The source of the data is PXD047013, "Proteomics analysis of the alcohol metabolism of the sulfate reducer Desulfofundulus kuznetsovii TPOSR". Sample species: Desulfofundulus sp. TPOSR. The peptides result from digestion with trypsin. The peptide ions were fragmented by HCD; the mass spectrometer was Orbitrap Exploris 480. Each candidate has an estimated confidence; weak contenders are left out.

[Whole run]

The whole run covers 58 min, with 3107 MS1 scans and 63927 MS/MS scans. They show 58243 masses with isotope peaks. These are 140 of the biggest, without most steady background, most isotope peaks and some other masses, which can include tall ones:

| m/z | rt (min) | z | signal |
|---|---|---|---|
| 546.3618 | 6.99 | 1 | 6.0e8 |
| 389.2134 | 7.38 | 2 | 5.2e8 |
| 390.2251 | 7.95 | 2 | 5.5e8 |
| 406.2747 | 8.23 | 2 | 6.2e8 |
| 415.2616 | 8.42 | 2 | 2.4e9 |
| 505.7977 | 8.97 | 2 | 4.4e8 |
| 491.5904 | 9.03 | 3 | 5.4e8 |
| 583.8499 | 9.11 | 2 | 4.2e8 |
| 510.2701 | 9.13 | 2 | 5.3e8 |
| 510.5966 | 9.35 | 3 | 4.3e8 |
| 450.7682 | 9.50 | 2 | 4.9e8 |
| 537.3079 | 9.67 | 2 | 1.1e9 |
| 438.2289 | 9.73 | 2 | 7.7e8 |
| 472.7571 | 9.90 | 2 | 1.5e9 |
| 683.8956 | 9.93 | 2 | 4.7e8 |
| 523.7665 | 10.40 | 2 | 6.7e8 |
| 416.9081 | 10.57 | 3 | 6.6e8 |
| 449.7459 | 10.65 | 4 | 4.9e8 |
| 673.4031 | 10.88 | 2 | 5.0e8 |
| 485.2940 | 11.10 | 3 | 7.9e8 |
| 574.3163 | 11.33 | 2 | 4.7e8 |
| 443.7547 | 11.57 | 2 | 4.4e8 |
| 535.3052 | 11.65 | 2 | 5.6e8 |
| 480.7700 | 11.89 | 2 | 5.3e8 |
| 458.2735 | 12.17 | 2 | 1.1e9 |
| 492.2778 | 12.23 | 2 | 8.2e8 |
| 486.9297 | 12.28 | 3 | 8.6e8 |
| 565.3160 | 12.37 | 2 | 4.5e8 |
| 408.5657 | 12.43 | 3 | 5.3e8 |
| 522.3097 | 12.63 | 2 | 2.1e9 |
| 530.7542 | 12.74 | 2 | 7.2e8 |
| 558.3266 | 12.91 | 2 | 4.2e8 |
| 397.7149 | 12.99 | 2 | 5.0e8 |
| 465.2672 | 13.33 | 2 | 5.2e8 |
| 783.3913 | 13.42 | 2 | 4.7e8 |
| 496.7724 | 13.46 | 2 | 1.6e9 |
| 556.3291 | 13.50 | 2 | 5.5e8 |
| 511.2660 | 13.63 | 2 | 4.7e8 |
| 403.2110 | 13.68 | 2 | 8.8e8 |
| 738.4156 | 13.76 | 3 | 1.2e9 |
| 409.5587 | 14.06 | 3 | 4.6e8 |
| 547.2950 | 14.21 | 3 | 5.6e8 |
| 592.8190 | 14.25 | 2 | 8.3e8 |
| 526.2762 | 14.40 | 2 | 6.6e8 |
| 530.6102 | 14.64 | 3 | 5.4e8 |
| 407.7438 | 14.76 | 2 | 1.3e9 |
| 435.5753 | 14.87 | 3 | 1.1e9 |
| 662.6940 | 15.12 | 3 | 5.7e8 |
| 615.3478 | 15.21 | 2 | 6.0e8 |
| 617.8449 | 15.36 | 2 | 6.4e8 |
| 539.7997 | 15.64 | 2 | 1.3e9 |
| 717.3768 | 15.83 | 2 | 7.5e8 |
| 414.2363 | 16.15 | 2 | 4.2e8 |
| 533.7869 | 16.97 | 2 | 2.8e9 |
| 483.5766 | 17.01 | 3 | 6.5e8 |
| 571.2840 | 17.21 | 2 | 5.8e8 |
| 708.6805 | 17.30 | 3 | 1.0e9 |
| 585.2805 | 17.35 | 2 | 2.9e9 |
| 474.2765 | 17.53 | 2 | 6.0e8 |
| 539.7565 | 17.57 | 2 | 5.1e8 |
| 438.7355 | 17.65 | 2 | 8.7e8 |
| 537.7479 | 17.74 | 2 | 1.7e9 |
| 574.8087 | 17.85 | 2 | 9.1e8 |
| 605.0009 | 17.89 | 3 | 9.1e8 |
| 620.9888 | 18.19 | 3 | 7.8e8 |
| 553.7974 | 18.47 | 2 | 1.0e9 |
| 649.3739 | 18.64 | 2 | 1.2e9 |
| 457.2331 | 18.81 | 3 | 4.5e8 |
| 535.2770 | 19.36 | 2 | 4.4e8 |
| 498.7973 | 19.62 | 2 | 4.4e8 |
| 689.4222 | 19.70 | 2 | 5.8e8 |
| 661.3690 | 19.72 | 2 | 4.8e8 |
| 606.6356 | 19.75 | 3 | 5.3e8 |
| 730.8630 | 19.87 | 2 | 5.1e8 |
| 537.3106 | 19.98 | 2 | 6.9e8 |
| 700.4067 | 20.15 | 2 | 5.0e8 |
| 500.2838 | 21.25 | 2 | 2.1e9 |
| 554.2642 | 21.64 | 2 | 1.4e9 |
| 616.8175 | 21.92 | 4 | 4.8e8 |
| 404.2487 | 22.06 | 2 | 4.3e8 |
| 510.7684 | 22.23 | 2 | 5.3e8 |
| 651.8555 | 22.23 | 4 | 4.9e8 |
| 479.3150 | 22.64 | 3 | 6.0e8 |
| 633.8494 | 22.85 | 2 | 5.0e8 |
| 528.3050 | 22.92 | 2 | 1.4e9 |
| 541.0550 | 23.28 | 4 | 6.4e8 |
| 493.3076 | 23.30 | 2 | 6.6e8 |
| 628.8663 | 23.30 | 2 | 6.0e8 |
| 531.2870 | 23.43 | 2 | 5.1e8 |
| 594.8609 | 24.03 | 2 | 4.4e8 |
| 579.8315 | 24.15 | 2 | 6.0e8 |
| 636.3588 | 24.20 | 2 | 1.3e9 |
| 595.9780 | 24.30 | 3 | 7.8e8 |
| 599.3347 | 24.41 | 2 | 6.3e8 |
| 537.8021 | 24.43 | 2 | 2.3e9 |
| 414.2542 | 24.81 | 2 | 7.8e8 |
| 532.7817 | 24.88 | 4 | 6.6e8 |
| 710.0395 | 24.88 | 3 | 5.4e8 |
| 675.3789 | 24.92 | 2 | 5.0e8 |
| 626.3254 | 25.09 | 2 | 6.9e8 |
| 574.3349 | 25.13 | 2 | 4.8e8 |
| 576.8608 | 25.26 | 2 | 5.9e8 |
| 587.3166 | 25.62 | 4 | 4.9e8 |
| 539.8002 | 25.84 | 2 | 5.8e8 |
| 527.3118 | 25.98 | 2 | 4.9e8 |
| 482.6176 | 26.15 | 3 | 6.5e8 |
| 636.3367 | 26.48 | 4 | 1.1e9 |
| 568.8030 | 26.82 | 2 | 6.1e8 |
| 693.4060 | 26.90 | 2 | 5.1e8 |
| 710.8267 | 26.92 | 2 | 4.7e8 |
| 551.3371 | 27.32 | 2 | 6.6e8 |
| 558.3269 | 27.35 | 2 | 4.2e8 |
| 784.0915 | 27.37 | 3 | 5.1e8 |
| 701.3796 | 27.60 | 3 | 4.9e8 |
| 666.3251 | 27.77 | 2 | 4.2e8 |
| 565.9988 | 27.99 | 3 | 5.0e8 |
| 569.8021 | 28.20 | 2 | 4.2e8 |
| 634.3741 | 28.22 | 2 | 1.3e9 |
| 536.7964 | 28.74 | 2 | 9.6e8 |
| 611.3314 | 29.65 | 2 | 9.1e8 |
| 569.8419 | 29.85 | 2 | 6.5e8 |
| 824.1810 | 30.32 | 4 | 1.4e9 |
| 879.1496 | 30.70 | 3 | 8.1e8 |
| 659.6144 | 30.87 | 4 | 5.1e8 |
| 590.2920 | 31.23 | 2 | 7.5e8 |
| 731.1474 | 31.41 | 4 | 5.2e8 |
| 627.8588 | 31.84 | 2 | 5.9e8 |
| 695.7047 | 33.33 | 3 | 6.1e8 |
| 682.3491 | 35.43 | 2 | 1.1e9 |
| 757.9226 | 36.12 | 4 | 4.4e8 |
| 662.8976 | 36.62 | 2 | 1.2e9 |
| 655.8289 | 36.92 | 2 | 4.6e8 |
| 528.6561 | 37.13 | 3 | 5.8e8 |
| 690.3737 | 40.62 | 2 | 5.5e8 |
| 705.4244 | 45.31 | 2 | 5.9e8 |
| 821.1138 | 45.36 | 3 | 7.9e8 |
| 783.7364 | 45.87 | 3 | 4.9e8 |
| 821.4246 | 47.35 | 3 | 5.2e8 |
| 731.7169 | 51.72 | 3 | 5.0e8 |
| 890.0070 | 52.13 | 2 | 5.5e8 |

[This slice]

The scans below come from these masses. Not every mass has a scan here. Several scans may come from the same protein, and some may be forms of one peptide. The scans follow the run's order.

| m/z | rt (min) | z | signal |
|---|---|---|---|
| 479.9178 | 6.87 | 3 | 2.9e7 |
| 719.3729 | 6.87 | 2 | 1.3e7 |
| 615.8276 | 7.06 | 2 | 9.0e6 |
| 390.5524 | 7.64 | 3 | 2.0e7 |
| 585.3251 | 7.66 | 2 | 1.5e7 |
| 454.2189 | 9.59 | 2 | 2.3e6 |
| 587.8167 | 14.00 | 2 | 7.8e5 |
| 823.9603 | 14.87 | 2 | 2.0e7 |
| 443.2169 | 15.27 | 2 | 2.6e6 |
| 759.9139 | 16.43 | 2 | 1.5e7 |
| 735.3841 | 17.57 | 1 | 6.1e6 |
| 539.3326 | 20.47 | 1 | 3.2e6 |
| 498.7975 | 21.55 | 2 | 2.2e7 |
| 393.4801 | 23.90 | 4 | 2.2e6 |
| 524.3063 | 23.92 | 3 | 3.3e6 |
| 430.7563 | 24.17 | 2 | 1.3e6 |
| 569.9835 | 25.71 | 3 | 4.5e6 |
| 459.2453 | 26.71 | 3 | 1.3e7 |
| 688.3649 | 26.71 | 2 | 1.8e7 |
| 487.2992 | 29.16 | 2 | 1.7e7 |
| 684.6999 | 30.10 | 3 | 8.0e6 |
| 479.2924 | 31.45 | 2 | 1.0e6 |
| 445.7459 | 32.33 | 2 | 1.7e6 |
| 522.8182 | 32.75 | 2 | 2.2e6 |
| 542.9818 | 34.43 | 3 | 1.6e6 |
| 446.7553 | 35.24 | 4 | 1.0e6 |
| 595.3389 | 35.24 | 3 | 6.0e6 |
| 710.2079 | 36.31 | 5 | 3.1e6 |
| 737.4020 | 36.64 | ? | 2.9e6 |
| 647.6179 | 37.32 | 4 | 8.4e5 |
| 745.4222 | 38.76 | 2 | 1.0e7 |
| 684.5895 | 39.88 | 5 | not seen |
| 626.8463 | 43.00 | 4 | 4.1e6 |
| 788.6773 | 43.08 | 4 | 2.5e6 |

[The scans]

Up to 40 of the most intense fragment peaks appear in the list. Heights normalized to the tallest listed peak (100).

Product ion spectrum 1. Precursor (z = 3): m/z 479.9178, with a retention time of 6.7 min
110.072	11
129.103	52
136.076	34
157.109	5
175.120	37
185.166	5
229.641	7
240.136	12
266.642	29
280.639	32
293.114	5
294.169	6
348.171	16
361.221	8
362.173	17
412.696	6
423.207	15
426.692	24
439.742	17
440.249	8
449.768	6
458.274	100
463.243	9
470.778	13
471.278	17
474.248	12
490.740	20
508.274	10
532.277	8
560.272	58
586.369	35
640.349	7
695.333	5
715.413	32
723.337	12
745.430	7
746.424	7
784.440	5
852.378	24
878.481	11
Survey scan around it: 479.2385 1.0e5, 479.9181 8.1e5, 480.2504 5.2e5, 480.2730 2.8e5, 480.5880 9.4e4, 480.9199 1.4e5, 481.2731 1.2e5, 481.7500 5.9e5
Shortlist:
1) RHEHYEKPSVR - very high
Protein: Small ribosomal subunit protein bS21 (rpsU, A0A6N7IPY9, Desulfofundulus thermobenzoicus)
Peak identities: 458.274 [y4] | 560.272 [b4] | 175.120 [y1] | 586.369 [y5] | 136.076 [immonium Y] | 715.413 [y6] | 280.639 [b4^2] | 426.692 [b6^2] | 852.378 [b6] | 490.740 [b7^2] | 439.742 [y7^2] | 362.173 [b5^2] | 723.337 [b5] | 474.248 [precursor-NH3^3] | 110.072 [immonium H] | 878.481 [y7] | 508.274 [y8^2] | 361.221 [y3] | 532.277 [a4] | 229.641 [y4^2] | 294.169 [b2] | 157.109 [y1-H2O] | 293.114 [YE internal]

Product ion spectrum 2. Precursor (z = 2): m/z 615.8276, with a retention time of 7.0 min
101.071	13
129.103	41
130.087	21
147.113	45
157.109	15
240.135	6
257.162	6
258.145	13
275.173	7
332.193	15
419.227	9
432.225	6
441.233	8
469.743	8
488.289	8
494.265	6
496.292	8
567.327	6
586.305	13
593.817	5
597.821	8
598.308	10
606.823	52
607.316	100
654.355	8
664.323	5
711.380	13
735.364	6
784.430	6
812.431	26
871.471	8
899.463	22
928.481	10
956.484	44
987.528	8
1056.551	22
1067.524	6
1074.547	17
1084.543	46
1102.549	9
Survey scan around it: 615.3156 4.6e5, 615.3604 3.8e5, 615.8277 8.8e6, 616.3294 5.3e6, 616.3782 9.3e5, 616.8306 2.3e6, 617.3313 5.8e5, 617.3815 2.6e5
Shortlist:
1) RPLEASGTSGQK - very high
Protein: Maltodextrin phosphorylase (SAMN02745219_00188, A0A1M6AL29, Desulfofundulus thermosubterraneus)
Peak identities: 607.316 [precursor-NH3^2] | 606.823 [precursor-H2O^2] | 1084.543 [b11] | 147.113 [y1] | 956.484 [b10] | 129.103 [y1-H2O] | 812.431 [b8] | 1056.551 [a11] | 899.463 [b9] | 130.087 [y1-NH3] | 1074.547 [y11] | 332.193 [y3] | 711.380 [b7] | 258.145 [y2-NH3] | 101.071 [immonium Q] | 419.227 [y4] | 654.355 [b6] | 441.233 [b9-H2O^2] | 496.292 [b4] | 871.471 [a9] | 469.743 [b10-H2O^2] | 275.173 [y2] | 567.327 [b5] | 735.364 [y8] | 257.162 [y2-H2O] | 784.430 [a8] | 1067.524 [b11-NH3] | 664.323 [y7]

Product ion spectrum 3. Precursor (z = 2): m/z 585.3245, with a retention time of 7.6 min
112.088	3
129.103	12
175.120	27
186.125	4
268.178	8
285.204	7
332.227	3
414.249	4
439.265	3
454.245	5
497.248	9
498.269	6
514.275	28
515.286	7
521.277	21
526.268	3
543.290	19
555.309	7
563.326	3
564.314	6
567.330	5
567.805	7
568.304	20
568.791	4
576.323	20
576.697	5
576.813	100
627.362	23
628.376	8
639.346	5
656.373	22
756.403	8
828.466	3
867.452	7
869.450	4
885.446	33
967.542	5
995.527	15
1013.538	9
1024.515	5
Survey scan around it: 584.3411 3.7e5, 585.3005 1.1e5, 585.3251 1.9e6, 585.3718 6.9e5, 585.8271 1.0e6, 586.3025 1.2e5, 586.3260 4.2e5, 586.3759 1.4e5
Shortlist:
1) KREEIPGGQR - very high
Protein: 3-isopropylmalate dehydrogenase (leuB, A0A1M6E4N2, Desulfofundulus thermosubterraneus)
Peak identities: 576.813 [precursor-NH3^2] | 885.446 [y8] | 514.275 [y5] | 175.120 [y1] | 627.362 [y6] | 656.373 [b5] | 521.277 [y9^2] | 576.323 [precursor-H2O^2] | 543.290 [b4] | 995.527 [b9] | 497.248 [y5-NH3] | 268.178 [b2-NH3] | 628.376 [a5] | 756.403 [y7] | 285.204 [b2] | 498.269 [b9^2] | 639.346 [b5-NH3] | 1024.515 [y9-NH3] | 967.542 [a9] | 414.249 [b3] | 112.088 [immonium R-NH3] | 526.268 [b4-NH3]

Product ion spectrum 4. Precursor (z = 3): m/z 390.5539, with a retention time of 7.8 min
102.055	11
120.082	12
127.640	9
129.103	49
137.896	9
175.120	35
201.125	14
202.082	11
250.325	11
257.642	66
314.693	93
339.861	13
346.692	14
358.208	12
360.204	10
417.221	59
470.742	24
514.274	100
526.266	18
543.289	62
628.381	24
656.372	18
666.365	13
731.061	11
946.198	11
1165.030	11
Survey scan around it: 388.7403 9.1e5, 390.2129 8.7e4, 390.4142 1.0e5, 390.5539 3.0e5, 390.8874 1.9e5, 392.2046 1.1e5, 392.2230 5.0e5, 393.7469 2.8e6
Same neutral mass as scan 3, at another charge and at about the same time. The peaks in common include scan 3's b4, b5, y1 and y5.
Shortlist:
1) KREEIPGGQR - very high
Protein: 3-isopropylmalate dehydrogenase (leuB, A0A1M6E4N2, Desulfofundulus thermosubterraneus)
Peak identities: 514.274 [y5] | 257.642 [y5^2] | 543.289 [b4] | 417.221 [y4] | 175.120 [y1] | 628.381 [a5] | 656.372 [b5] | 526.266 [b4-NH3] | 102.055 [immonium E] | 360.204 [y3]

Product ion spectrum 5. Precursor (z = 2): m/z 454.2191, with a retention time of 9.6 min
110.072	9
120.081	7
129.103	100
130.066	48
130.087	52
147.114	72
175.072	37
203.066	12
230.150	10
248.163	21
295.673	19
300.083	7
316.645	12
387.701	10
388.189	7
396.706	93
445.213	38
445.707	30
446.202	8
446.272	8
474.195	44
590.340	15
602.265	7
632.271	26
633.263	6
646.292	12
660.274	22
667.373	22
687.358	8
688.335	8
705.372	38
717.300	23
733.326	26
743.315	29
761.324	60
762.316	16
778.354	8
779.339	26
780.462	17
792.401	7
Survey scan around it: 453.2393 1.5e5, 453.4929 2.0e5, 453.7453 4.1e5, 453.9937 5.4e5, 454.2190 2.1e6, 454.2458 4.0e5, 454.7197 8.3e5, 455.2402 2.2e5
Shortlist:
1) DSDRWTK - very high
Protein: NTP pyrophosphatase, house-cleaning of non-canonical NTPs (SAMN02745219_02444, A0A1M6IWJ7, Desulfofundulus thermosubterraneus)
Peak identities: 129.103 [y1-H2O] | 396.706 [y6^2] | 147.114 [y1] | 761.324 [b6] | 130.087 [y1-NH3] | 474.195 [b4] | 445.213 [precursor-H2O^2] | 705.372 [y5] | 175.072 [a2] | 445.707 [precursor-NH3^2] | 743.315 [b6-H2O] | 733.326 [a6] | 660.274 [b5] | 248.163 [y2] | 295.673 [y4^2] | 590.340 [y4] | 203.066 [b2] | 230.150 [y2-H2O] | 387.701 [y6-H2O^2] | 446.202 [a4] | 687.358 [y5-H2O] | 688.335 [y5-NH3] | 300.083 [b3-H2O] | 388.189 [y6-NH3^2] | 792.401 [y6]

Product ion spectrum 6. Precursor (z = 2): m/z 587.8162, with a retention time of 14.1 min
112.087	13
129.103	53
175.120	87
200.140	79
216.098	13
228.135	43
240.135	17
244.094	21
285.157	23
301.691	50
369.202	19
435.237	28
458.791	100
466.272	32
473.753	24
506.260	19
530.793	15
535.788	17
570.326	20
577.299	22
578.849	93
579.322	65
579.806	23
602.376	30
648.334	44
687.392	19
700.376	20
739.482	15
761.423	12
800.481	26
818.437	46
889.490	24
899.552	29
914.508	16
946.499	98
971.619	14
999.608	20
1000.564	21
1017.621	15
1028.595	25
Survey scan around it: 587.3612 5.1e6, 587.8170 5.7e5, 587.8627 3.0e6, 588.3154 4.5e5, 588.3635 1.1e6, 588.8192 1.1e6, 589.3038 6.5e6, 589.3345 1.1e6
Shortlist:
1) NETLDSALRR - high
Protein: Small ribosomal subunit protein bS21 (rpsU, A0A6N7IPY9, Desulfofundulus thermobenzoicus)
Peak identities: 175.120 [y1] | 301.691 [y5^2] | 466.272 [y8^2] | 602.376 [y5] | 244.094 [b2] | 700.376 [y6-NH3] | 914.508 [y8-NH3] | 530.793 [y9^2] | 112.087 [immonium R-NH3] | 216.098 [a2]

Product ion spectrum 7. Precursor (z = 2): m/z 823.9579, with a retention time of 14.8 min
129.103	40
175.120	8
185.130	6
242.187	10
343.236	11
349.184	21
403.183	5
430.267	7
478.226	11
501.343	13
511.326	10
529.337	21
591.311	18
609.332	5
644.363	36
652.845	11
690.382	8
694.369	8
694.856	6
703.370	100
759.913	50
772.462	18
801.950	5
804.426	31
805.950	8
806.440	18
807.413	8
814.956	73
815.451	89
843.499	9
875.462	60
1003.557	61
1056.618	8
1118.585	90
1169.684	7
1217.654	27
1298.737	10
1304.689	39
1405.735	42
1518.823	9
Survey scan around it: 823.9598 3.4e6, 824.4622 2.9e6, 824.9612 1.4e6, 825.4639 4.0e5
Shortlist:
1) KLTSVDKANVLESSR - very high
Protein: 3-isopropylmalate dehydrogenase (leuB, A0A1M6E4N2, Desulfofundulus thermosubterraneus)
Peak identities: 703.370 [y13^2] | 1118.585 [y10] | 815.451 [precursor-NH3^2] | 814.956 [precursor-H2O^2] | 1003.557 [y9] | 875.462 [y8] | 759.913 [y14^2] | 1405.735 [y13] | 1304.689 [y12] | 644.363 [b6] | 804.426 [y7] | 1217.654 [y11] | 349.184 [y3] | 529.337 [b5] | 772.462 [b7] | 591.311 [y5] | 501.343 [a5] | 652.845 [y12^2] | 343.236 [b3] | 478.226 [y4] | 1298.737 [b12] | 511.326 [b5-H2O] | 242.187 [b2] | 1518.823 [y14] | 843.499 [b8] | 690.382 [y6] | 175.120 [y1] | 1056.618 [b10] | 694.369 [y13-H2O^2] | 430.267 [b4] | 1169.684 [b11] | 694.856 [y13-NH3^2] | 403.183 [TSVD internal] | 609.332 [y11^2]

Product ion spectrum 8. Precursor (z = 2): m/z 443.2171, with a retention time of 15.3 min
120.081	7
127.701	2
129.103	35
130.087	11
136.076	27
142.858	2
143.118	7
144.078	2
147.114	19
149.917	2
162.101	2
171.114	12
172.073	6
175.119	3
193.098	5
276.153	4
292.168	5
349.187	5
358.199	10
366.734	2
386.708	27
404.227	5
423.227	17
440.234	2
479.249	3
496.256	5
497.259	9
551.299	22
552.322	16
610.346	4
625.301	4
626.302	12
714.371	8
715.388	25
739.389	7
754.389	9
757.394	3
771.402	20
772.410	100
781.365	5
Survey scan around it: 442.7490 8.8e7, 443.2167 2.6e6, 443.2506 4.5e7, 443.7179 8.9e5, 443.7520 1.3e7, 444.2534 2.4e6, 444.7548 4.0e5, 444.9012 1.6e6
Shortlist:
1) NGYFTQR - high
Protein: Maltodextrin phosphorylase (SAMN02745219_00188, A0A1M6AL29, Desulfofundulus thermosubterraneus)
Peak identities: 136.076 [immonium Y] | 551.299 [y4] | 714.371 [y5] | 120.081 [immonium F] | 172.073 [b2] | 404.227 [y3] | 276.153 [y4^2] | 175.119 [y1] | 144.078 [a2]

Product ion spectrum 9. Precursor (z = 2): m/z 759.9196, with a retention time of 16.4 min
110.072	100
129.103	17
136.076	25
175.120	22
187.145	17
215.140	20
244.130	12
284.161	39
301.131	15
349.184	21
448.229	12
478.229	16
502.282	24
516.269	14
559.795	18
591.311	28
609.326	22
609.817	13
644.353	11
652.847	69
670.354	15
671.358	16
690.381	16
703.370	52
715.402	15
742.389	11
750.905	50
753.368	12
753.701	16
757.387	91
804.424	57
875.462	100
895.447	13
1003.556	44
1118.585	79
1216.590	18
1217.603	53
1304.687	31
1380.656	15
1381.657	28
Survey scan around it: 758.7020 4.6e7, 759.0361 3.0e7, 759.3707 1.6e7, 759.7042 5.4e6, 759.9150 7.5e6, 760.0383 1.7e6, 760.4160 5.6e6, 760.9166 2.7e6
Relative to scan 7, this peptide measures about 128.08 Da lighter. Shared peaks include scan 7's y7, y8, y9, y10, y11^2, y12, y12^2 and y13^2.
Shortlist:
1) LTSVDKANVLESSR - high
Protein: 3-isopropylmalate dehydrogenase (leuB, A0A1M6E4N2, Desulfofundulus thermosubterraneus)
Peak identities: 875.462 [y8] | 1118.585 [y10] | 652.847 [y12^2] | 804.424 [y7] | 703.370 [y13^2] | 750.905 [precursor-H2O^2] | 1003.556 [y9] | 284.161 [b3-H2O] | 1304.687 [y12] | 591.311 [y5] | 502.282 [y9^2] | 609.326 [y11^2] | 175.120 [y1] | 349.184 [y3] | 215.140 [b2] | 559.795 [y10^2] | 187.145 [a2] | 478.229 [y4] | 690.381 [y6] | 715.402 [b7] | 516.269 [b5] | 244.130 [DK internal]

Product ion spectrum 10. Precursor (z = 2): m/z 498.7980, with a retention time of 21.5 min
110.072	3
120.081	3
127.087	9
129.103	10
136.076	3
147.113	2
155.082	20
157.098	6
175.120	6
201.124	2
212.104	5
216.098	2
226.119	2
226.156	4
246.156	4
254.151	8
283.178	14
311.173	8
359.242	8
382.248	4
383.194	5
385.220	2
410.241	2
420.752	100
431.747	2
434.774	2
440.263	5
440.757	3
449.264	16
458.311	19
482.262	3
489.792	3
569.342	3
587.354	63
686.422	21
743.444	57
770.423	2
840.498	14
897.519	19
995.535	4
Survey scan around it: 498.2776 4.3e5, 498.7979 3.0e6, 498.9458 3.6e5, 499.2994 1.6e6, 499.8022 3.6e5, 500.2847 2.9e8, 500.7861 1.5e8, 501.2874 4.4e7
Shortlist:
1) VGPGVEVLAR - very high
Protein: Pyridoxal 5'-phosphate synthase subunit PdxT (pdxT, A0A1M6LFU8, Desulfofundulus thermosubterraneus)
Peak identities: 420.752 [y8^2] | 587.354 [y5] | 743.444 [y7] | 686.422 [y6] | 155.082 [GP internal] | 897.519 [y9] | 458.311 [y4] | 449.264 [y9^2] | 283.178 [a4] | 840.498 [y8] | 129.103 [a2] | 127.087 [GP-CO internal] | 311.173 [b4] | 359.242 [y3] | 254.151 [b3] | 175.120 [y1] | 157.098 [b2] | 383.194 [PGVE internal] | 212.104 [GPG internal] | 246.156 [y2] | 382.248 [a5] | 226.156 [a3] | 489.792 [precursor-H2O^2] | 569.342 [y5-H2O] | 482.262 [PGVEV internal] | 410.241 [b5]

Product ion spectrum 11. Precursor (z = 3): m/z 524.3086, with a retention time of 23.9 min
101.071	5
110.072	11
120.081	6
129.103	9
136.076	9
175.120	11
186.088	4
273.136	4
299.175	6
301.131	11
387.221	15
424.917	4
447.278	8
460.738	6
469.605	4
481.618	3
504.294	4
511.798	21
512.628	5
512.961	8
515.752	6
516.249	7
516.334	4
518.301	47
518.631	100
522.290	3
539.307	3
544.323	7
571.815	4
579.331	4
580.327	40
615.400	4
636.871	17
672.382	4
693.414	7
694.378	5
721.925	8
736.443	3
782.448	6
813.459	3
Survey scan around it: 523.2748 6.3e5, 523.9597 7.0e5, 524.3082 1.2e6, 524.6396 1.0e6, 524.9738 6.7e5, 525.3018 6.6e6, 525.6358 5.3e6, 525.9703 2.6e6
Shortlist:
1) QGLLHEVLAAAHRR - high
Protein: ABC-2 type transport system ATP-binding protein (SAMN02745219_00204, A0A1M6AMH7, Desulfofundulus thermosubterraneus)
Peak identities: 518.631 [precursor-NH3^3] | 518.301 [precursor-H2O^3] | 580.327 [y10^2] | 511.798 [y9^2] | 636.871 [y11^2] | 175.120 [y1] | 110.072 [immonium H] | 447.278 [y8^2] | 721.925 [y13^2] | 693.414 [y12^2] | 299.175 [b3] | 101.071 [a1] | 424.917 [y11^3] | 186.088 [b2] | 571.815 [y10-NH3^2] | 481.618 [y13^3] | 522.290 [y4-NH3]

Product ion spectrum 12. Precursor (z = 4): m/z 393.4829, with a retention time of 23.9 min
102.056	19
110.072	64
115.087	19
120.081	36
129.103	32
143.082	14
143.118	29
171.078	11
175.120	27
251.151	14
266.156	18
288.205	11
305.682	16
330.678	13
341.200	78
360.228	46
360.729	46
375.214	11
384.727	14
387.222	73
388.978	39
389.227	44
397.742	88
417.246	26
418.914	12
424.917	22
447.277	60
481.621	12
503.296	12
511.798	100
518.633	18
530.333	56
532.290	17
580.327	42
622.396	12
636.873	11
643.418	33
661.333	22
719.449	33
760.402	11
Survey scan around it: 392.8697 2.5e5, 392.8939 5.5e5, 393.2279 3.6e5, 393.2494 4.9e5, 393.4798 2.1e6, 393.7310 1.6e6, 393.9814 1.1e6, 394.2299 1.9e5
The same neutral mass as scan 11, at another charge and at about the same time. Shared peaks include that scan's y1, y8^2, y9^2, y10^2, y11^2, y11^3 and y13^3.
Shortlist:
1) QGLLHEVLAAAHRR - high
Protein: ABC-2 type transport system ATP-binding protein (SAMN02745219_00204, A0A1M6AMH7, Desulfofundulus thermosubterraneus)
Peak identities: 511.798 [y9^2] | 397.742 [y7^2] | 341.200 [y6^2] | 387.222 [y10^3] | 110.072 [immonium H] | 447.277 [y8^2] | 389.227 [precursor-NH3^4] | 580.327 [y10^2] | 388.978 [precursor-H2O^4] | 175.120 [y1] | 424.917 [y11^3] | 661.333 [b6-NH3] | 102.056 [immonium E] | 115.087 [AA-CO internal] | 266.156 [b5-H2O^2] | 532.290 [b5-NH3] | 305.682 [y5^2] | 143.082 [AA internal] | 251.151 [LH internal] | 330.678 [b6-H2O^2] | 481.621 [y13^3] | 760.402 [b7-NH3] | 636.873 [y11^2]

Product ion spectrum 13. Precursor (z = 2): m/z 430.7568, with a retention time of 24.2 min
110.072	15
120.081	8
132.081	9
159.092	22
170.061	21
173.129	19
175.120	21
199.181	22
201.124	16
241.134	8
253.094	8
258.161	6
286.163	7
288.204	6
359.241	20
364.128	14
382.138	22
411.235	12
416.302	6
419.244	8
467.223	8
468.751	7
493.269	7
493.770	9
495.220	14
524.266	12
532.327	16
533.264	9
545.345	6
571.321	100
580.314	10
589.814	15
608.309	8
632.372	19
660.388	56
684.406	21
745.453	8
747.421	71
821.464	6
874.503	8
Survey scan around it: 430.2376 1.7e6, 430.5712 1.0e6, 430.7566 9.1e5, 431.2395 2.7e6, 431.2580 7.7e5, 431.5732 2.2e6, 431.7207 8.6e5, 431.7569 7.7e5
Shortlist:
1) LSGALMLR - very high
Protein: 3-isopropylmalate dehydrogenase (leuB, A0A1M6E4N2, Desulfofundulus thermosubterraneus)
Peak identities: 747.421 [y7] | 660.388 [y6] | 175.120 [y1] | 173.129 [a2] | 201.124 [b2] | 532.327 [y4] | 419.244 [y3] | 288.204 [y2]

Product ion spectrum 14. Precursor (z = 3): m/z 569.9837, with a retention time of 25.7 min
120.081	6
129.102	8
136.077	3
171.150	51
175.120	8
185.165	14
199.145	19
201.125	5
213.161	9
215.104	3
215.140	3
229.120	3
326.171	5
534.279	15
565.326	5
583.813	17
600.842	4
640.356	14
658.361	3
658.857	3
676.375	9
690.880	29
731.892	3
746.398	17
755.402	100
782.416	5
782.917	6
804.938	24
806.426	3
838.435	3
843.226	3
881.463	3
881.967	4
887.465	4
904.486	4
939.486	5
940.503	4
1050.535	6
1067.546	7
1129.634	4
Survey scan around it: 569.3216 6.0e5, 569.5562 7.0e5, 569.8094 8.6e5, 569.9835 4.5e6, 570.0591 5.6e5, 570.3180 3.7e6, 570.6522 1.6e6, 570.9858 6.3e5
Shortlist:
1) VVETLVYTTEEIRR - very high
Protein: a variant or close relative of 3-isopropylmalate dehydrogenase (leuB, A0A1M6E4N2, Desulfofundulus thermosubterraneus)
Peak identities: 755.402 [y12^2] | 171.150 [a2] | 690.880 [y11^2] | 804.938 [y13^2] | 199.145 [b2] | 583.813 [y9^2] | 746.398 [y12-H2O^2] | 534.279 [y8^2] | 640.356 [y10^2] | 185.165 [LV-CO internal] | 213.161 [LV internal] | 175.120 [y1] | 1067.546 [y8] | 1050.535 [y8-NH3] | 201.125 [VE-CO internal] | 904.486 [y7] | 887.465 [y7-NH3] | 229.120 [VE internal] | 215.140 [TL internal] | 136.077 [immonium Y]

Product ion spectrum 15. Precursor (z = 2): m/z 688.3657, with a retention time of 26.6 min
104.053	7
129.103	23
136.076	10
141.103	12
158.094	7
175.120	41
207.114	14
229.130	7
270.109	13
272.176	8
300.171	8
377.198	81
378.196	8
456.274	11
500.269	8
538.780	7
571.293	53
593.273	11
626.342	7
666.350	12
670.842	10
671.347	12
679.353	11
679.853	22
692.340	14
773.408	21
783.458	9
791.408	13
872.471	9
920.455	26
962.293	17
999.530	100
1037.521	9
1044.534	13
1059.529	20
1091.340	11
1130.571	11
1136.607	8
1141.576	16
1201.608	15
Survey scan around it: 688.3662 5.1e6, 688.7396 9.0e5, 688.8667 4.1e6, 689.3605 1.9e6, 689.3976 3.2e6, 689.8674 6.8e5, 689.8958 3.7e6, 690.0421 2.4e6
Shortlist:
1) LWREVVTDMAR - very high
Protein: 3-isopropylmalate dehydrogenase (leuB, A0A1M6E4N2, Desulfofundulus thermosubterraneus)
Peak identities: 999.530 [b8] | 377.198 [y3] | 175.120 [y1] | 920.455 [y8] | 679.853 [precursor-NH3^2] | 1059.529 [y9-NH3] | 1201.608 [b10] | 692.340 [y6] | 791.408 [y7] | 679.353 [precursor-H2O^2] | 456.274 [b3] | 1130.571 [b9] | 593.273 [y5] | 783.458 [b6] | 500.269 [b8^2] | 272.176 [a2] | 300.171 [b2] | 538.780 [y9^2] | 104.053 [immonium M] | 229.130 [y2-NH3] | 158.094 [y1-NH3]

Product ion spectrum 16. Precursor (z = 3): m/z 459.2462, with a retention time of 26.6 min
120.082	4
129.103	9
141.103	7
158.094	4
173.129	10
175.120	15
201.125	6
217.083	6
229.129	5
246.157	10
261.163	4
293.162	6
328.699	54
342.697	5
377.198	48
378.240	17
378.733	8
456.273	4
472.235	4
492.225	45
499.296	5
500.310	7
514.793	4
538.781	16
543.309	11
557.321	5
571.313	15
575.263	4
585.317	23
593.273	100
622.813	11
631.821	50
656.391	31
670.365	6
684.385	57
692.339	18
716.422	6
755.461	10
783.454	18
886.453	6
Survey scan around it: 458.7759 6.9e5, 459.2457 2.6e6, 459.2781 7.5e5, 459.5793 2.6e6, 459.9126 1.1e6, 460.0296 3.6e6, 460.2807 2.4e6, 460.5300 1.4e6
The same neutral mass as scan 15, in a different charge state and at about the same time. Shared peaks include that scan's b3, b6, y1, y3, y5, y6 and y9^2.
Shortlist:
1) LWREVVTDMAR - very high
Protein: 3-isopropylmalate dehydrogenase (leuB, A0A1M6E4N2, Desulfofundulus thermosubterraneus)
Peak identities: 593.273 [y5] | 684.385 [b5] | 631.821 [y10^2] | 377.198 [y3] | 492.225 [y4] | 656.391 [a5] | 585.317 [b4] | 783.454 [b6] | 692.339 [y6] | 538.781 [y9^2] | 175.120 [y1] | 622.813 [y10-H2O^2] | 246.157 [y2] | 755.461 [a6] | 173.129 [VT-CO internal] | 293.162 [b4^2] | 201.125 [VT internal] | 217.083 [TD internal] | 342.697 [b5^2] | 557.321 [a4] | 229.129 [y2-NH3] | 472.235 [WRE internal] | 456.273 [b3] | 575.263 [y5-H2O] | 158.094 [y1-NH3]

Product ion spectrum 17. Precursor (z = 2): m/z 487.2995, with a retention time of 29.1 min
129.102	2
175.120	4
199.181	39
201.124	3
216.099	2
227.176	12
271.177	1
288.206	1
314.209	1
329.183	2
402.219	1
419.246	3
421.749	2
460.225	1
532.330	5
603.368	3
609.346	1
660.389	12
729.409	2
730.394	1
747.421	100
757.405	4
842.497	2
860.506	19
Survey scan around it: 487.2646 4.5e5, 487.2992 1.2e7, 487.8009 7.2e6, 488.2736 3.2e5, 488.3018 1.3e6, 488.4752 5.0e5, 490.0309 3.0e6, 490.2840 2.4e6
Relative to scan 13, the neutral mass is about 113.09 Da heavier. Recurring here: that scan's y1, y2, y3, y4, y6 and y7. Shifted by that mass: that scan's b2 to 314.209 (b3 here).
Shortlist:
1) ILSGALMLR - very high
Protein: 3-isopropylmalate dehydrogenase (leuB, A0A1M6E4N2, Desulfofundulus thermosubterraneus)
Peak identities: 747.421 [y7] | 199.181 [a2] | 860.506 [y8] | 660.389 [y6] | 227.176 [b2] | 532.330 [y4] | 175.120 [y1] | 603.368 [y5] | 419.246 [y3] | 201.124 [LS internal] | 842.497 [y8-H2O] | 329.183 [LSGA internal] | 729.409 [y7-H2O] | 421.749 [y8-H2O^2] | 216.099 [SGA internal] | 730.394 [y7-NH3] | 288.206 [y2] | 402.219 [y3-NH3] | 314.209 [b3] | 271.177 [y2-NH3]

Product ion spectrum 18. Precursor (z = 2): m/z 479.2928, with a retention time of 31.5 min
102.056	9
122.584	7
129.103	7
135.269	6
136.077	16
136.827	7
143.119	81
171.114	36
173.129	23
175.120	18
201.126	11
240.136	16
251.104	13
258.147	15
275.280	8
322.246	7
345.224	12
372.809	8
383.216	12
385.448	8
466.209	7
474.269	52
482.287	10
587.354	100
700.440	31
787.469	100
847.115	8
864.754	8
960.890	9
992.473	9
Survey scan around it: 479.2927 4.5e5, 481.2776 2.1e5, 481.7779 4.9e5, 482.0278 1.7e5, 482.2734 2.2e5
Shortlist:
1) GLSLLEAVR - very high
Protein: UDP-glucose 4-epimerase (SAMN02745219_03099, A0A1M6LB53, Desulfofundulus thermosubterraneus)
Peak identities: 587.354 [y5] | 787.469 [y7] | 143.119 [a2] | 474.269 [y4] | 171.114 [b2] | 700.440 [y6] | 173.129 [LS-CO internal] | 175.120 [y1] | 240.136 [b3-H2O] | 258.147 [b3] | 345.224 [y3] | 201.126 [LS internal] | 102.056 [immonium E]

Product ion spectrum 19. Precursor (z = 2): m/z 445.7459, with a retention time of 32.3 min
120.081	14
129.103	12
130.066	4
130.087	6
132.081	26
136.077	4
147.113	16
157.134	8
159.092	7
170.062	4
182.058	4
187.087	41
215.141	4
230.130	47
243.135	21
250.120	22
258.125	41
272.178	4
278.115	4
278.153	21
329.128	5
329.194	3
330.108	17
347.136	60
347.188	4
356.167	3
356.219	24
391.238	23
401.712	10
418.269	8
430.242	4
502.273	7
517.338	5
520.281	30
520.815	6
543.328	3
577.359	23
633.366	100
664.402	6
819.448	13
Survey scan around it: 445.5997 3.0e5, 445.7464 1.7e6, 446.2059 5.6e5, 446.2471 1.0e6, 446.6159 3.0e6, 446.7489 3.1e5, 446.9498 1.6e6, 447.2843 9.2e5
Shortlist:
1) AWIELMK - very high
Protein: Maltodextrin phosphorylase (SAMN02745219_00188, A0A1M6AL29, Desulfofundulus thermosubterraneus)
Peak identities: 633.366 [y5] | 230.130 [a2] | 258.125 [b2] | 520.281 [y4] | 356.219 [IEL internal] | 391.238 [y3] | 243.135 [IE internal] | 278.153 [y2] | 147.113 [y1] | 819.448 [y6] | 129.103 [y1-H2O] | 401.712 [y6-NH3^2] | 159.092 [immonium W] | 502.273 [y4-H2O] | 130.087 [y1-NH3] | 215.141 [IE-CO internal]

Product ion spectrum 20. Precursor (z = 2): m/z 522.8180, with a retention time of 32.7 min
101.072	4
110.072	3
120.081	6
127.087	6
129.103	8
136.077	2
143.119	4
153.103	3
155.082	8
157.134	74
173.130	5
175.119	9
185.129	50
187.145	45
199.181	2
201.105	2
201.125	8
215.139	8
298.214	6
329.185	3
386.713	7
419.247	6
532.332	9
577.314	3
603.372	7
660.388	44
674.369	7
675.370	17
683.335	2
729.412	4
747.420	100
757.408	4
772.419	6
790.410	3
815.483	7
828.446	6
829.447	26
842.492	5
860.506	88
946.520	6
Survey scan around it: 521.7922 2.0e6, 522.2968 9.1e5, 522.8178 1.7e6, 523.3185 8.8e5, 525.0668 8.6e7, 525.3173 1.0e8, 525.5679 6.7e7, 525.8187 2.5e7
Relative to scan 17, this peptide measures about 71.04 Da heavier. Recurring here: that scan's y1, y3, y4, y5, y6, y7 and y8. Shifted by that mass: that scan's b2 to 298.214 (b3 here).
Shortlist:
1) AILSGALMLR - very high
Protein: 3-isopropylmalate dehydrogenase (leuB, A0A1M6E4N2, Desulfofundulus thermosubterraneus)
Peak identities: 747.420 [y7] | 860.506 [y8] | 157.134 [a2] | 185.129 [b2] | 660.388 [y6] | 532.332 [y4] | 175.119 [y1] | 201.125 [LS internal] | 603.372 [y5] | 419.247 [y3] | 298.214 [b3] | 842.492 [y8-H2O] | 173.130 [LS-CO internal] | 729.412 [y7-H2O] | 329.185 [LSGA internal]

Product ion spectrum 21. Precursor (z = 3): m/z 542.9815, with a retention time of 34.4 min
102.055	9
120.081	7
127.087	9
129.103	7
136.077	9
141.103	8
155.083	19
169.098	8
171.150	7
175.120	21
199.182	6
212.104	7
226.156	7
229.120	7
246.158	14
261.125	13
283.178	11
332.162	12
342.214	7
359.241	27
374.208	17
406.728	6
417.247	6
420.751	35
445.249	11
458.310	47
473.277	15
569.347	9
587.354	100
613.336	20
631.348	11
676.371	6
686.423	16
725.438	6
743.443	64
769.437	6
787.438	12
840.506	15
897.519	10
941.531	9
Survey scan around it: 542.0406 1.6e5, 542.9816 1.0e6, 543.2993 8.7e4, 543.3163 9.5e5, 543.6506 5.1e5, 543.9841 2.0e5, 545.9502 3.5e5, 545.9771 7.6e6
Relative to scan 10, this peptide measures about 630.34 Da heavier. Shared peaks include scan 10's y3, y4, y5, y6, y7, y8, y8^2 and y9. Shifted by that mass: that scan's b2 to 787.438 (b8 here).
Shortlist:
1) APYIVSVGPGVEVLAR - very high
Protein: Pyridoxal 5'-phosphate synthase subunit PdxT (pdxT, A0A1M6LFU8, Desulfofundulus thermosubterraneus)
Peak identities: 587.354 [y5] | 743.443 [y7] | 458.310 [y4] | 420.751 [y8^2] | 359.241 [y3] | 175.120 [y1] | 613.336 [b6-H2O] | 155.083 [GP internal] | 374.208 [PYI internal] | 686.423 [y6] | 840.506 [y8] | 473.277 [PYIV internal] | 246.158 [y2] | 261.125 [PY internal] | 787.438 [b8] | 332.162 [b3] | 445.249 [b4] | 631.348 [b6] | 897.519 [y9] | 127.087 [GP-CO internal] | 102.055 [immonium E] | 569.347 [y5-H2O] | 136.077 [immonium Y] | 141.103 [a2] | 169.098 [b2] | 342.214 [y3-NH3] | 212.104 [GPG internal] | 229.120 [VE internal] | 725.438 [y7-H2O]

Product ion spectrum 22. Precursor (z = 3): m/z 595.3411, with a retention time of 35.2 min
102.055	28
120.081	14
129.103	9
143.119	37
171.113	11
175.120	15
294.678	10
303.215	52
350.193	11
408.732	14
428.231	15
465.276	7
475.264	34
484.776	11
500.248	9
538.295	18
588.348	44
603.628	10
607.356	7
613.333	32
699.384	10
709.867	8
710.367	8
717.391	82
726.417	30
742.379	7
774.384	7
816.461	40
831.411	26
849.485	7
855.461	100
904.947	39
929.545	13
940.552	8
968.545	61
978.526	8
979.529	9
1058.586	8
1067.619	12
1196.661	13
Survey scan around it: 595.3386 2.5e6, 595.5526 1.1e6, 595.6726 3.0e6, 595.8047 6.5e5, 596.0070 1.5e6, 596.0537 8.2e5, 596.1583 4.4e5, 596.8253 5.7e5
Shortlist:
1) LRDDLLELVELGDKR - high
Protein: ABC-2 type transport system ATP-binding protein (SAMN02745219_00204, A0A1M6AMH7, Desulfofundulus thermosubterraneus)
Peak identities: 855.461 [b7] | 717.391 [y6] | 968.545 [b8] | 303.215 [y2] | 588.348 [y5] | 816.461 [y7] | 143.119 [LG-CO internal] | 475.264 [y4] | 613.333 [b5] | 726.417 [b6] | 102.055 [immonium E] | 175.120 [y1] | 428.231 [b7^2] | 408.732 [y7^2] | 929.545 [y8] | 1196.661 [b10] | 1067.619 [b9] | 171.113 [LG internal] | 484.776 [b8^2] | 350.193 [y6-H2O^2] | 699.384 [y6-H2O] | 294.678 [y5^2] | 500.248 [b4] | 940.552 [a8] | 1058.586 [y9] | 465.276 [y8^2]

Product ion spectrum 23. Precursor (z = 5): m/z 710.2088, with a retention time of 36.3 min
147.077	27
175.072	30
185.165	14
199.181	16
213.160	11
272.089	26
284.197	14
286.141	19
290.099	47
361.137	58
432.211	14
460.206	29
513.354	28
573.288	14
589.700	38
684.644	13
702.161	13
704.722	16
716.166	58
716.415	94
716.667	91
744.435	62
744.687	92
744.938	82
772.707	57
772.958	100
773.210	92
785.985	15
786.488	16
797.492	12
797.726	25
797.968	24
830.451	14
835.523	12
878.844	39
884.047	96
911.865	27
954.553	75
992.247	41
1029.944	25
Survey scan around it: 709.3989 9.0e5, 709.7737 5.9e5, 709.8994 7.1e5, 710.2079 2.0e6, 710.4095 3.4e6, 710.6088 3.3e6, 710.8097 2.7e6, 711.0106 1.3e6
Shortlist:
1) SSDAVLLGAVGGPKWDNLPVHLRPEAGALLPLRK - high
Protein: 3-isopropylmalate dehydrogenase (leuB, A0A1M6E4N2, Desulfofundulus thermosubterraneus)
Peak identities: 884.047 [y16^2] | 954.553 [y27^3] | 361.137 [b4] | 290.099 [b3] | 992.247 [y28^3] | 878.844 [y24^3] | 589.700 [y16^3] | 175.072 [b2] | 460.206 [b5] | 513.354 [y4] | 911.865 [y25^3] | 147.077 [a2] | 272.089 [b3-H2O] | 1029.944 [y29^3] | 286.141 [DAV internal] | 786.488 [y14^2 isotope] | 785.985 [y14^2] | 432.211 [a5] | 573.288 [b6] | 284.197 [AVL internal] | 835.523 [y15^2]

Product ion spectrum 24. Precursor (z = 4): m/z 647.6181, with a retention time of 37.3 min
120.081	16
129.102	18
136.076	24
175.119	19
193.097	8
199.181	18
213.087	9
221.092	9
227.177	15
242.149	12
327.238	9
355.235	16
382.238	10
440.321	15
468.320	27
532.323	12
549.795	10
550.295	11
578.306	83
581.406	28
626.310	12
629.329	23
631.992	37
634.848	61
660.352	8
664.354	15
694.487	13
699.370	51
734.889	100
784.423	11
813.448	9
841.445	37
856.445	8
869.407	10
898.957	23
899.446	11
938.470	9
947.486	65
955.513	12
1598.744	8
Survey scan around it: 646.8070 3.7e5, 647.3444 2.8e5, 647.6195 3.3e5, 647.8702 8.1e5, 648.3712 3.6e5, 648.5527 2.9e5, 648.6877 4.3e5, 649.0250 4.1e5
Shortlist:
1) ILAGLLLPDGGAAE(me)IAGYDVVRHPR - very low
Protein: ABC-2 type transport system ATP-binding protein (SAMN02745219_00204, A0A1M6AMH7, Desulfofundulus thermosubterraneus), if the peptide is right
Peak identities: 947.486 [y18^2] | 631.992 [y18^3] | 841.445 [y16^2] | 581.406 [b6] | 468.320 [b5] | 136.076 [immonium Y] | 898.957 [y17^2] | 175.119 [y1] | 199.181 [a2] | 355.235 [b4] | 227.177 [b2] | 694.487 [b7] | 242.149 [LAG internal] | 784.423 [y14^2] | 550.295 [y9^2 isotope] | 382.238 [y6^2] | 549.795 [y9^2] | 221.092 [GY internal] | 213.087 [PD internal] | 327.238 [a4] | 193.097 [GY-CO internal]

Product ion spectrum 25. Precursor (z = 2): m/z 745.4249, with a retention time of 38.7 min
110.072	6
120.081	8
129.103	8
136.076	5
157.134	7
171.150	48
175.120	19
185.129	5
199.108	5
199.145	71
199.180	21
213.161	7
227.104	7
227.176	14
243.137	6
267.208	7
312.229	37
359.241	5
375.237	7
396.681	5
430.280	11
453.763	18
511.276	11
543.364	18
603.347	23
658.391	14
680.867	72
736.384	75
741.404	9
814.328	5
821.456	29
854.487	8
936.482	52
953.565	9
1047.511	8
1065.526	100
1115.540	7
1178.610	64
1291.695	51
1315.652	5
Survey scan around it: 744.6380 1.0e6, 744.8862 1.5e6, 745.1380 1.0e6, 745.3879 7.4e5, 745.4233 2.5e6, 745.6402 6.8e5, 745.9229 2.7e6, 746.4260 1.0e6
Shortlist:
1) VVLLEDYDIALAR - high
Protein: Maltodextrin phosphorylase (SAMN02745219_00188, A0A1M6AL29, Desulfofundulus thermosubterraneus)
Peak identities: 1065.526 [y9] | 199.145 [b2] | 1178.610 [y10] | 936.482 [y8] | 1291.695 [y11] | 171.150 [a2] | 312.229 [b3] | 821.456 [y7] | 199.180 [LL-CO internal] | 175.120 [y1] | 543.364 [y5] | 658.391 [y6] | 227.176 [LL internal] | 430.280 [y4] | 1047.511 [y9-H2O] | 157.134 [IA-CO internal] | 213.161 [VL internal] | 243.137 [LE internal] | 136.076 [immonium Y] | 359.241 [y3] | 185.129 [IA internal]

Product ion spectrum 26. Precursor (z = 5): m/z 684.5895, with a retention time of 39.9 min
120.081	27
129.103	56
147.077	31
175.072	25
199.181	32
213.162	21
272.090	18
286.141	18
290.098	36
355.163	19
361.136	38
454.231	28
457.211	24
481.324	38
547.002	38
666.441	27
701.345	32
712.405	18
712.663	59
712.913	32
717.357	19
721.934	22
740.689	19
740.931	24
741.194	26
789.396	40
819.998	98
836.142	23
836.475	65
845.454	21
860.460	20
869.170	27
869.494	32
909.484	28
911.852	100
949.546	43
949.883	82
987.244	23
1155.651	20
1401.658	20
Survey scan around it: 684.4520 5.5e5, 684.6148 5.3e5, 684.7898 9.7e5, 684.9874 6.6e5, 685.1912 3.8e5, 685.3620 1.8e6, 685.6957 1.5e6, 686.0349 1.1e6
Relative to scan 23, this peptide measures about 128.10 Da lighter. Recurring here: that scan's b2, b3 and b4. Shifted by that mass, divided by the ion's charge: scan 23's y14^2 to 721.934 (y13^2 here), y16^2 to 819.998 (y15^2 here), y16^3 to 547.002 (y15^3 here), y24^3 to 836.142 (y23^3 here), y25^3 to 869.170 (y24^3 here).
Shortlist:
1) SSDAVLLGAVGGPKWDNLPVHLRPEAGALLPLR - high
Protein: 3-isopropylmalate dehydrogenase (leuB, A0A1M6E4N2, Desulfofundulus thermosubterraneus)
Peak identities: 911.852 [y26^3] | 819.998 [y15^2] | 949.883 [y27^3 isotope] | 836.475 [y23^3 isotope] | 949.546 [y27^3] | 361.136 [b4] | 547.002 [y15^3] | 290.098 [b3] | 147.077 [a2] | 869.170 [y24^3] | 175.072 [b2] | 836.142 [y23^3] | 987.244 [y28^3] | 721.934 [y13^2] | 355.163 [PEAG internal] | 272.090 [b3-H2O] | 286.141 [DAV internal]

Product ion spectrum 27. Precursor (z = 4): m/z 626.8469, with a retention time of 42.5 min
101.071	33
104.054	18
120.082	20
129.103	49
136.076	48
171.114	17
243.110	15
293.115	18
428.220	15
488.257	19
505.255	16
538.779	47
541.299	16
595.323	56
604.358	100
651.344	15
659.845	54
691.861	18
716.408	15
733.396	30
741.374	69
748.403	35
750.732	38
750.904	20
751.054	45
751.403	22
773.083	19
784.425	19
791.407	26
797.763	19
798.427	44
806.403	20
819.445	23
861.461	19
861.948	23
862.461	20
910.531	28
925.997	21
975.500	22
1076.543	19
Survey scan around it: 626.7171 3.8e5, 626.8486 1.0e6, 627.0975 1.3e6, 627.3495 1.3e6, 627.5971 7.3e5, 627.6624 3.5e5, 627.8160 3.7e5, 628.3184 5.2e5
Shortlist:
1) LGQELIKQIYELTNQEPFKGR - very high
Protein: Maltodextrin phosphorylase (SAMN02745219_00188, A0A1M6AL29, Desulfofundulus thermosubterraneus)
Peak identities: 604.358 [y5] | 741.374 [y12^2] | 595.323 [y10^2] | 659.845 [y11^2] | 136.076 [immonium Y] | 538.779 [y9^2] | 101.071 [immonium Q] | 733.396 [y6] | 910.531 [b8] | 861.948 [y14^2] | 975.500 [y8] | 925.997 [y15^2] | 862.461 [y7 isotope] | 120.082 [immonium F] | 797.763 [y20^3] | 861.461 [y7] | 1076.543 [y9] | 488.257 [y8^2] | 293.115 [YE internal] | 171.114 [b2] | 541.299 [b5] | 243.110 [NQ internal] | 428.220 [b4]

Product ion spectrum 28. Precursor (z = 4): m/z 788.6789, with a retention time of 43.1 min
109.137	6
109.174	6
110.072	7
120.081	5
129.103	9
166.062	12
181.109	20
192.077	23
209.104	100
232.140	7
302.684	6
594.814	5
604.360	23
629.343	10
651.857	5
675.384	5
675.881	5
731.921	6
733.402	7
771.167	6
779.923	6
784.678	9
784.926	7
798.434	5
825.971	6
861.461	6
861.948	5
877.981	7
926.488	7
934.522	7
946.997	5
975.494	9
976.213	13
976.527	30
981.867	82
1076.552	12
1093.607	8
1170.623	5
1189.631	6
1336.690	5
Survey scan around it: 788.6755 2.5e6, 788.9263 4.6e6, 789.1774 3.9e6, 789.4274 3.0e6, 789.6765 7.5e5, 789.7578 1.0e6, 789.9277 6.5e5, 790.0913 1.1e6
Against scan 27, this peptide measures about 647.33 Da heavier. Recurring here: that scan's y5, y6, y7, y9 and y14^2.
Shortlist:
1) AHPADRLGQELIKQIYELTNQEPFKGR - high
Protein: Maltodextrin phosphorylase (SAMN02745219_00188, A0A1M6AL29, Desulfofundulus thermosubterraneus)
Peak identities: 209.104 [b2] | 981.867 [y25^3] | 604.360 [y5] | 181.109 [a2] | 1076.552 [y9] | 733.402 [y6] | 232.140 [y2] | 110.072 [immonium H] | 861.461 [y7] | 1189.631 [y10] | 302.684 [y5^2] | 594.814 [b11^2] | 120.081 [immonium F] | 861.948 [y14^2]

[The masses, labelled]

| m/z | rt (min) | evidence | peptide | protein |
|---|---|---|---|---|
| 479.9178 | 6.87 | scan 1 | RHEHYEKPSVR | rpsU |
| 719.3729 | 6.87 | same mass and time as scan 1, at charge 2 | RHEHYEKPSVR | rpsU |
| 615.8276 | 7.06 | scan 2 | RPLEASGTSGQK | Maltodextrin phosphorylase (A0A1M6AL29) |
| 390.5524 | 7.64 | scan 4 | KREEIPGGQR | leuB |
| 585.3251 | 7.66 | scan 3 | KREEIPGGQR | leuB |
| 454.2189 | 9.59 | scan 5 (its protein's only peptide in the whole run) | DSDRWTK | NTP pyrophosphatase, house-cleaning of non-canonical NTPs (A0A1M6IWJ7) (rests on one peptide) |
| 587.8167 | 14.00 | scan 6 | NETLDSALRR | rpsU |
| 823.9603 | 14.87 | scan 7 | KLTSVDKANVLESSR | leuB |
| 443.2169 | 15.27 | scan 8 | NGYFTQR | Maltodextrin phosphorylase (A0A1M6AL29) |
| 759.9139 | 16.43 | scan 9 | LTSVDKANVLESSR | leuB |
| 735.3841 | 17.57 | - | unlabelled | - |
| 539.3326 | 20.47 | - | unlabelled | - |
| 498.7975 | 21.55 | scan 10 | VGPGVEVLAR | pdxT |
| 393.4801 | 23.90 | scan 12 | QGLLHEVLAAAHRR | ABC-2 type transport system ATP-binding protein (A0A1M6AMH7) |
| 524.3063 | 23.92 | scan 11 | QGLLHEVLAAAHRR | ABC-2 type transport system ATP-binding protein (A0A1M6AMH7) |
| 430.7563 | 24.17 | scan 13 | LSGALMLR | leuB |
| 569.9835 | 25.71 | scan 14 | VVETLVYTTEEIRR | a variant or close relative of leuB |
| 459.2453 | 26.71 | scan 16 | LWREVVTDMAR | leuB |
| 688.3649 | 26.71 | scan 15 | LWREVVTDMAR | leuB |
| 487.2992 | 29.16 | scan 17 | ILSGALMLR | leuB |
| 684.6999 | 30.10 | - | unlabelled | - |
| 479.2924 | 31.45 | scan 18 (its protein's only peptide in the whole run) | GLSLLEAVR | UDP-glucose 4-epimerase (A0A1M6LB53) (rests on one peptide) |
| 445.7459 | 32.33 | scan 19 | AWIELMK | Maltodextrin phosphorylase (A0A1M6AL29) |
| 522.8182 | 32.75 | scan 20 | AILSGALMLR | leuB |
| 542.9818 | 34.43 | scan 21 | APYIVSVGPGVEVLAR | pdxT |
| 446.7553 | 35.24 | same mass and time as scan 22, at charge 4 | LRDDLLELVELGDKR | ABC-2 type transport system ATP-binding protein (A0A1M6AMH7) |
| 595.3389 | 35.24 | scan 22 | LRDDLLELVELGDKR | ABC-2 type transport system ATP-binding protein (A0A1M6AMH7) |
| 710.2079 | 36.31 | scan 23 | SSDAVLLGAVGGPKWDNLPVHLRPEAGALLPLRK | leuB |
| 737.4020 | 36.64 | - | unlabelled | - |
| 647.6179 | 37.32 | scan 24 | ILAGLLLPDGGAAE(me)IAGYDVVRHPR (only a guess) | ABC-2 type transport system ATP-binding protein (A0A1M6AMH7), if the peptide is right |
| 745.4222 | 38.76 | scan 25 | VVLLEDYDIALAR | Maltodextrin phosphorylase (A0A1M6AL29) |
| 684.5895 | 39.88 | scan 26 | SSDAVLLGAVGGPKWDNLPVHLRPEAGALLPLR | leuB |
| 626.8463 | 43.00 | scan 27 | LGQELIKQIYELTNQEPFKGR | Maltodextrin phosphorylase (A0A1M6AL29) |
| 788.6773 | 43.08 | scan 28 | AHPADRLGQELIKQIYELTNQEPFKGR | Maltodextrin phosphorylase (A0A1M6AL29) |

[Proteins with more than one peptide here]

- Scans 1 and 6: 2 peptides of Small ribosomal subunit protein bS21 (rpsU, A0A6N7IPY9, Desulfofundulus thermobenzoicus). These scans cover residues 9-18 and 34-44 of its 58 residues.
- Scans 2, 8, 19, 25, 27 and 28: 6 peptides of Maltodextrin phosphorylase (SAMN02745219_00188, A0A1M6AL29, Desulfofundulus thermosubterraneus). These scans cover residues 155-161, 538-577, 592-603 and 674-680 of its 867 residues.
- Scans 3, 4, 7, 9, 13, 14, 15, 16, 17, 20, 23 and 26: 10 peptides of 3-isopropylmalate dehydrogenase (leuB, A0A1M6E4N2, Desulfofundulus thermosubterraneus) or of its close relatives.
- Scans 10 and 21: 2 peptides of Pyridoxal 5'-phosphate synthase subunit PdxT (pdxT, A0A1M6LFU8, Desulfofundulus thermosubterraneus). These scans cover residues 136-151 of its 187 residues.
- Scans 11, 12 and 22: 2 peptides of ABC-2 type transport system ATP-binding protein (SAMN02745219_00204, A0A1M6AMH7, Desulfofundulus thermosubterraneus). These scans cover residues 112-126 and 213-226 of its 308 residues. Scan 24 may belong here too.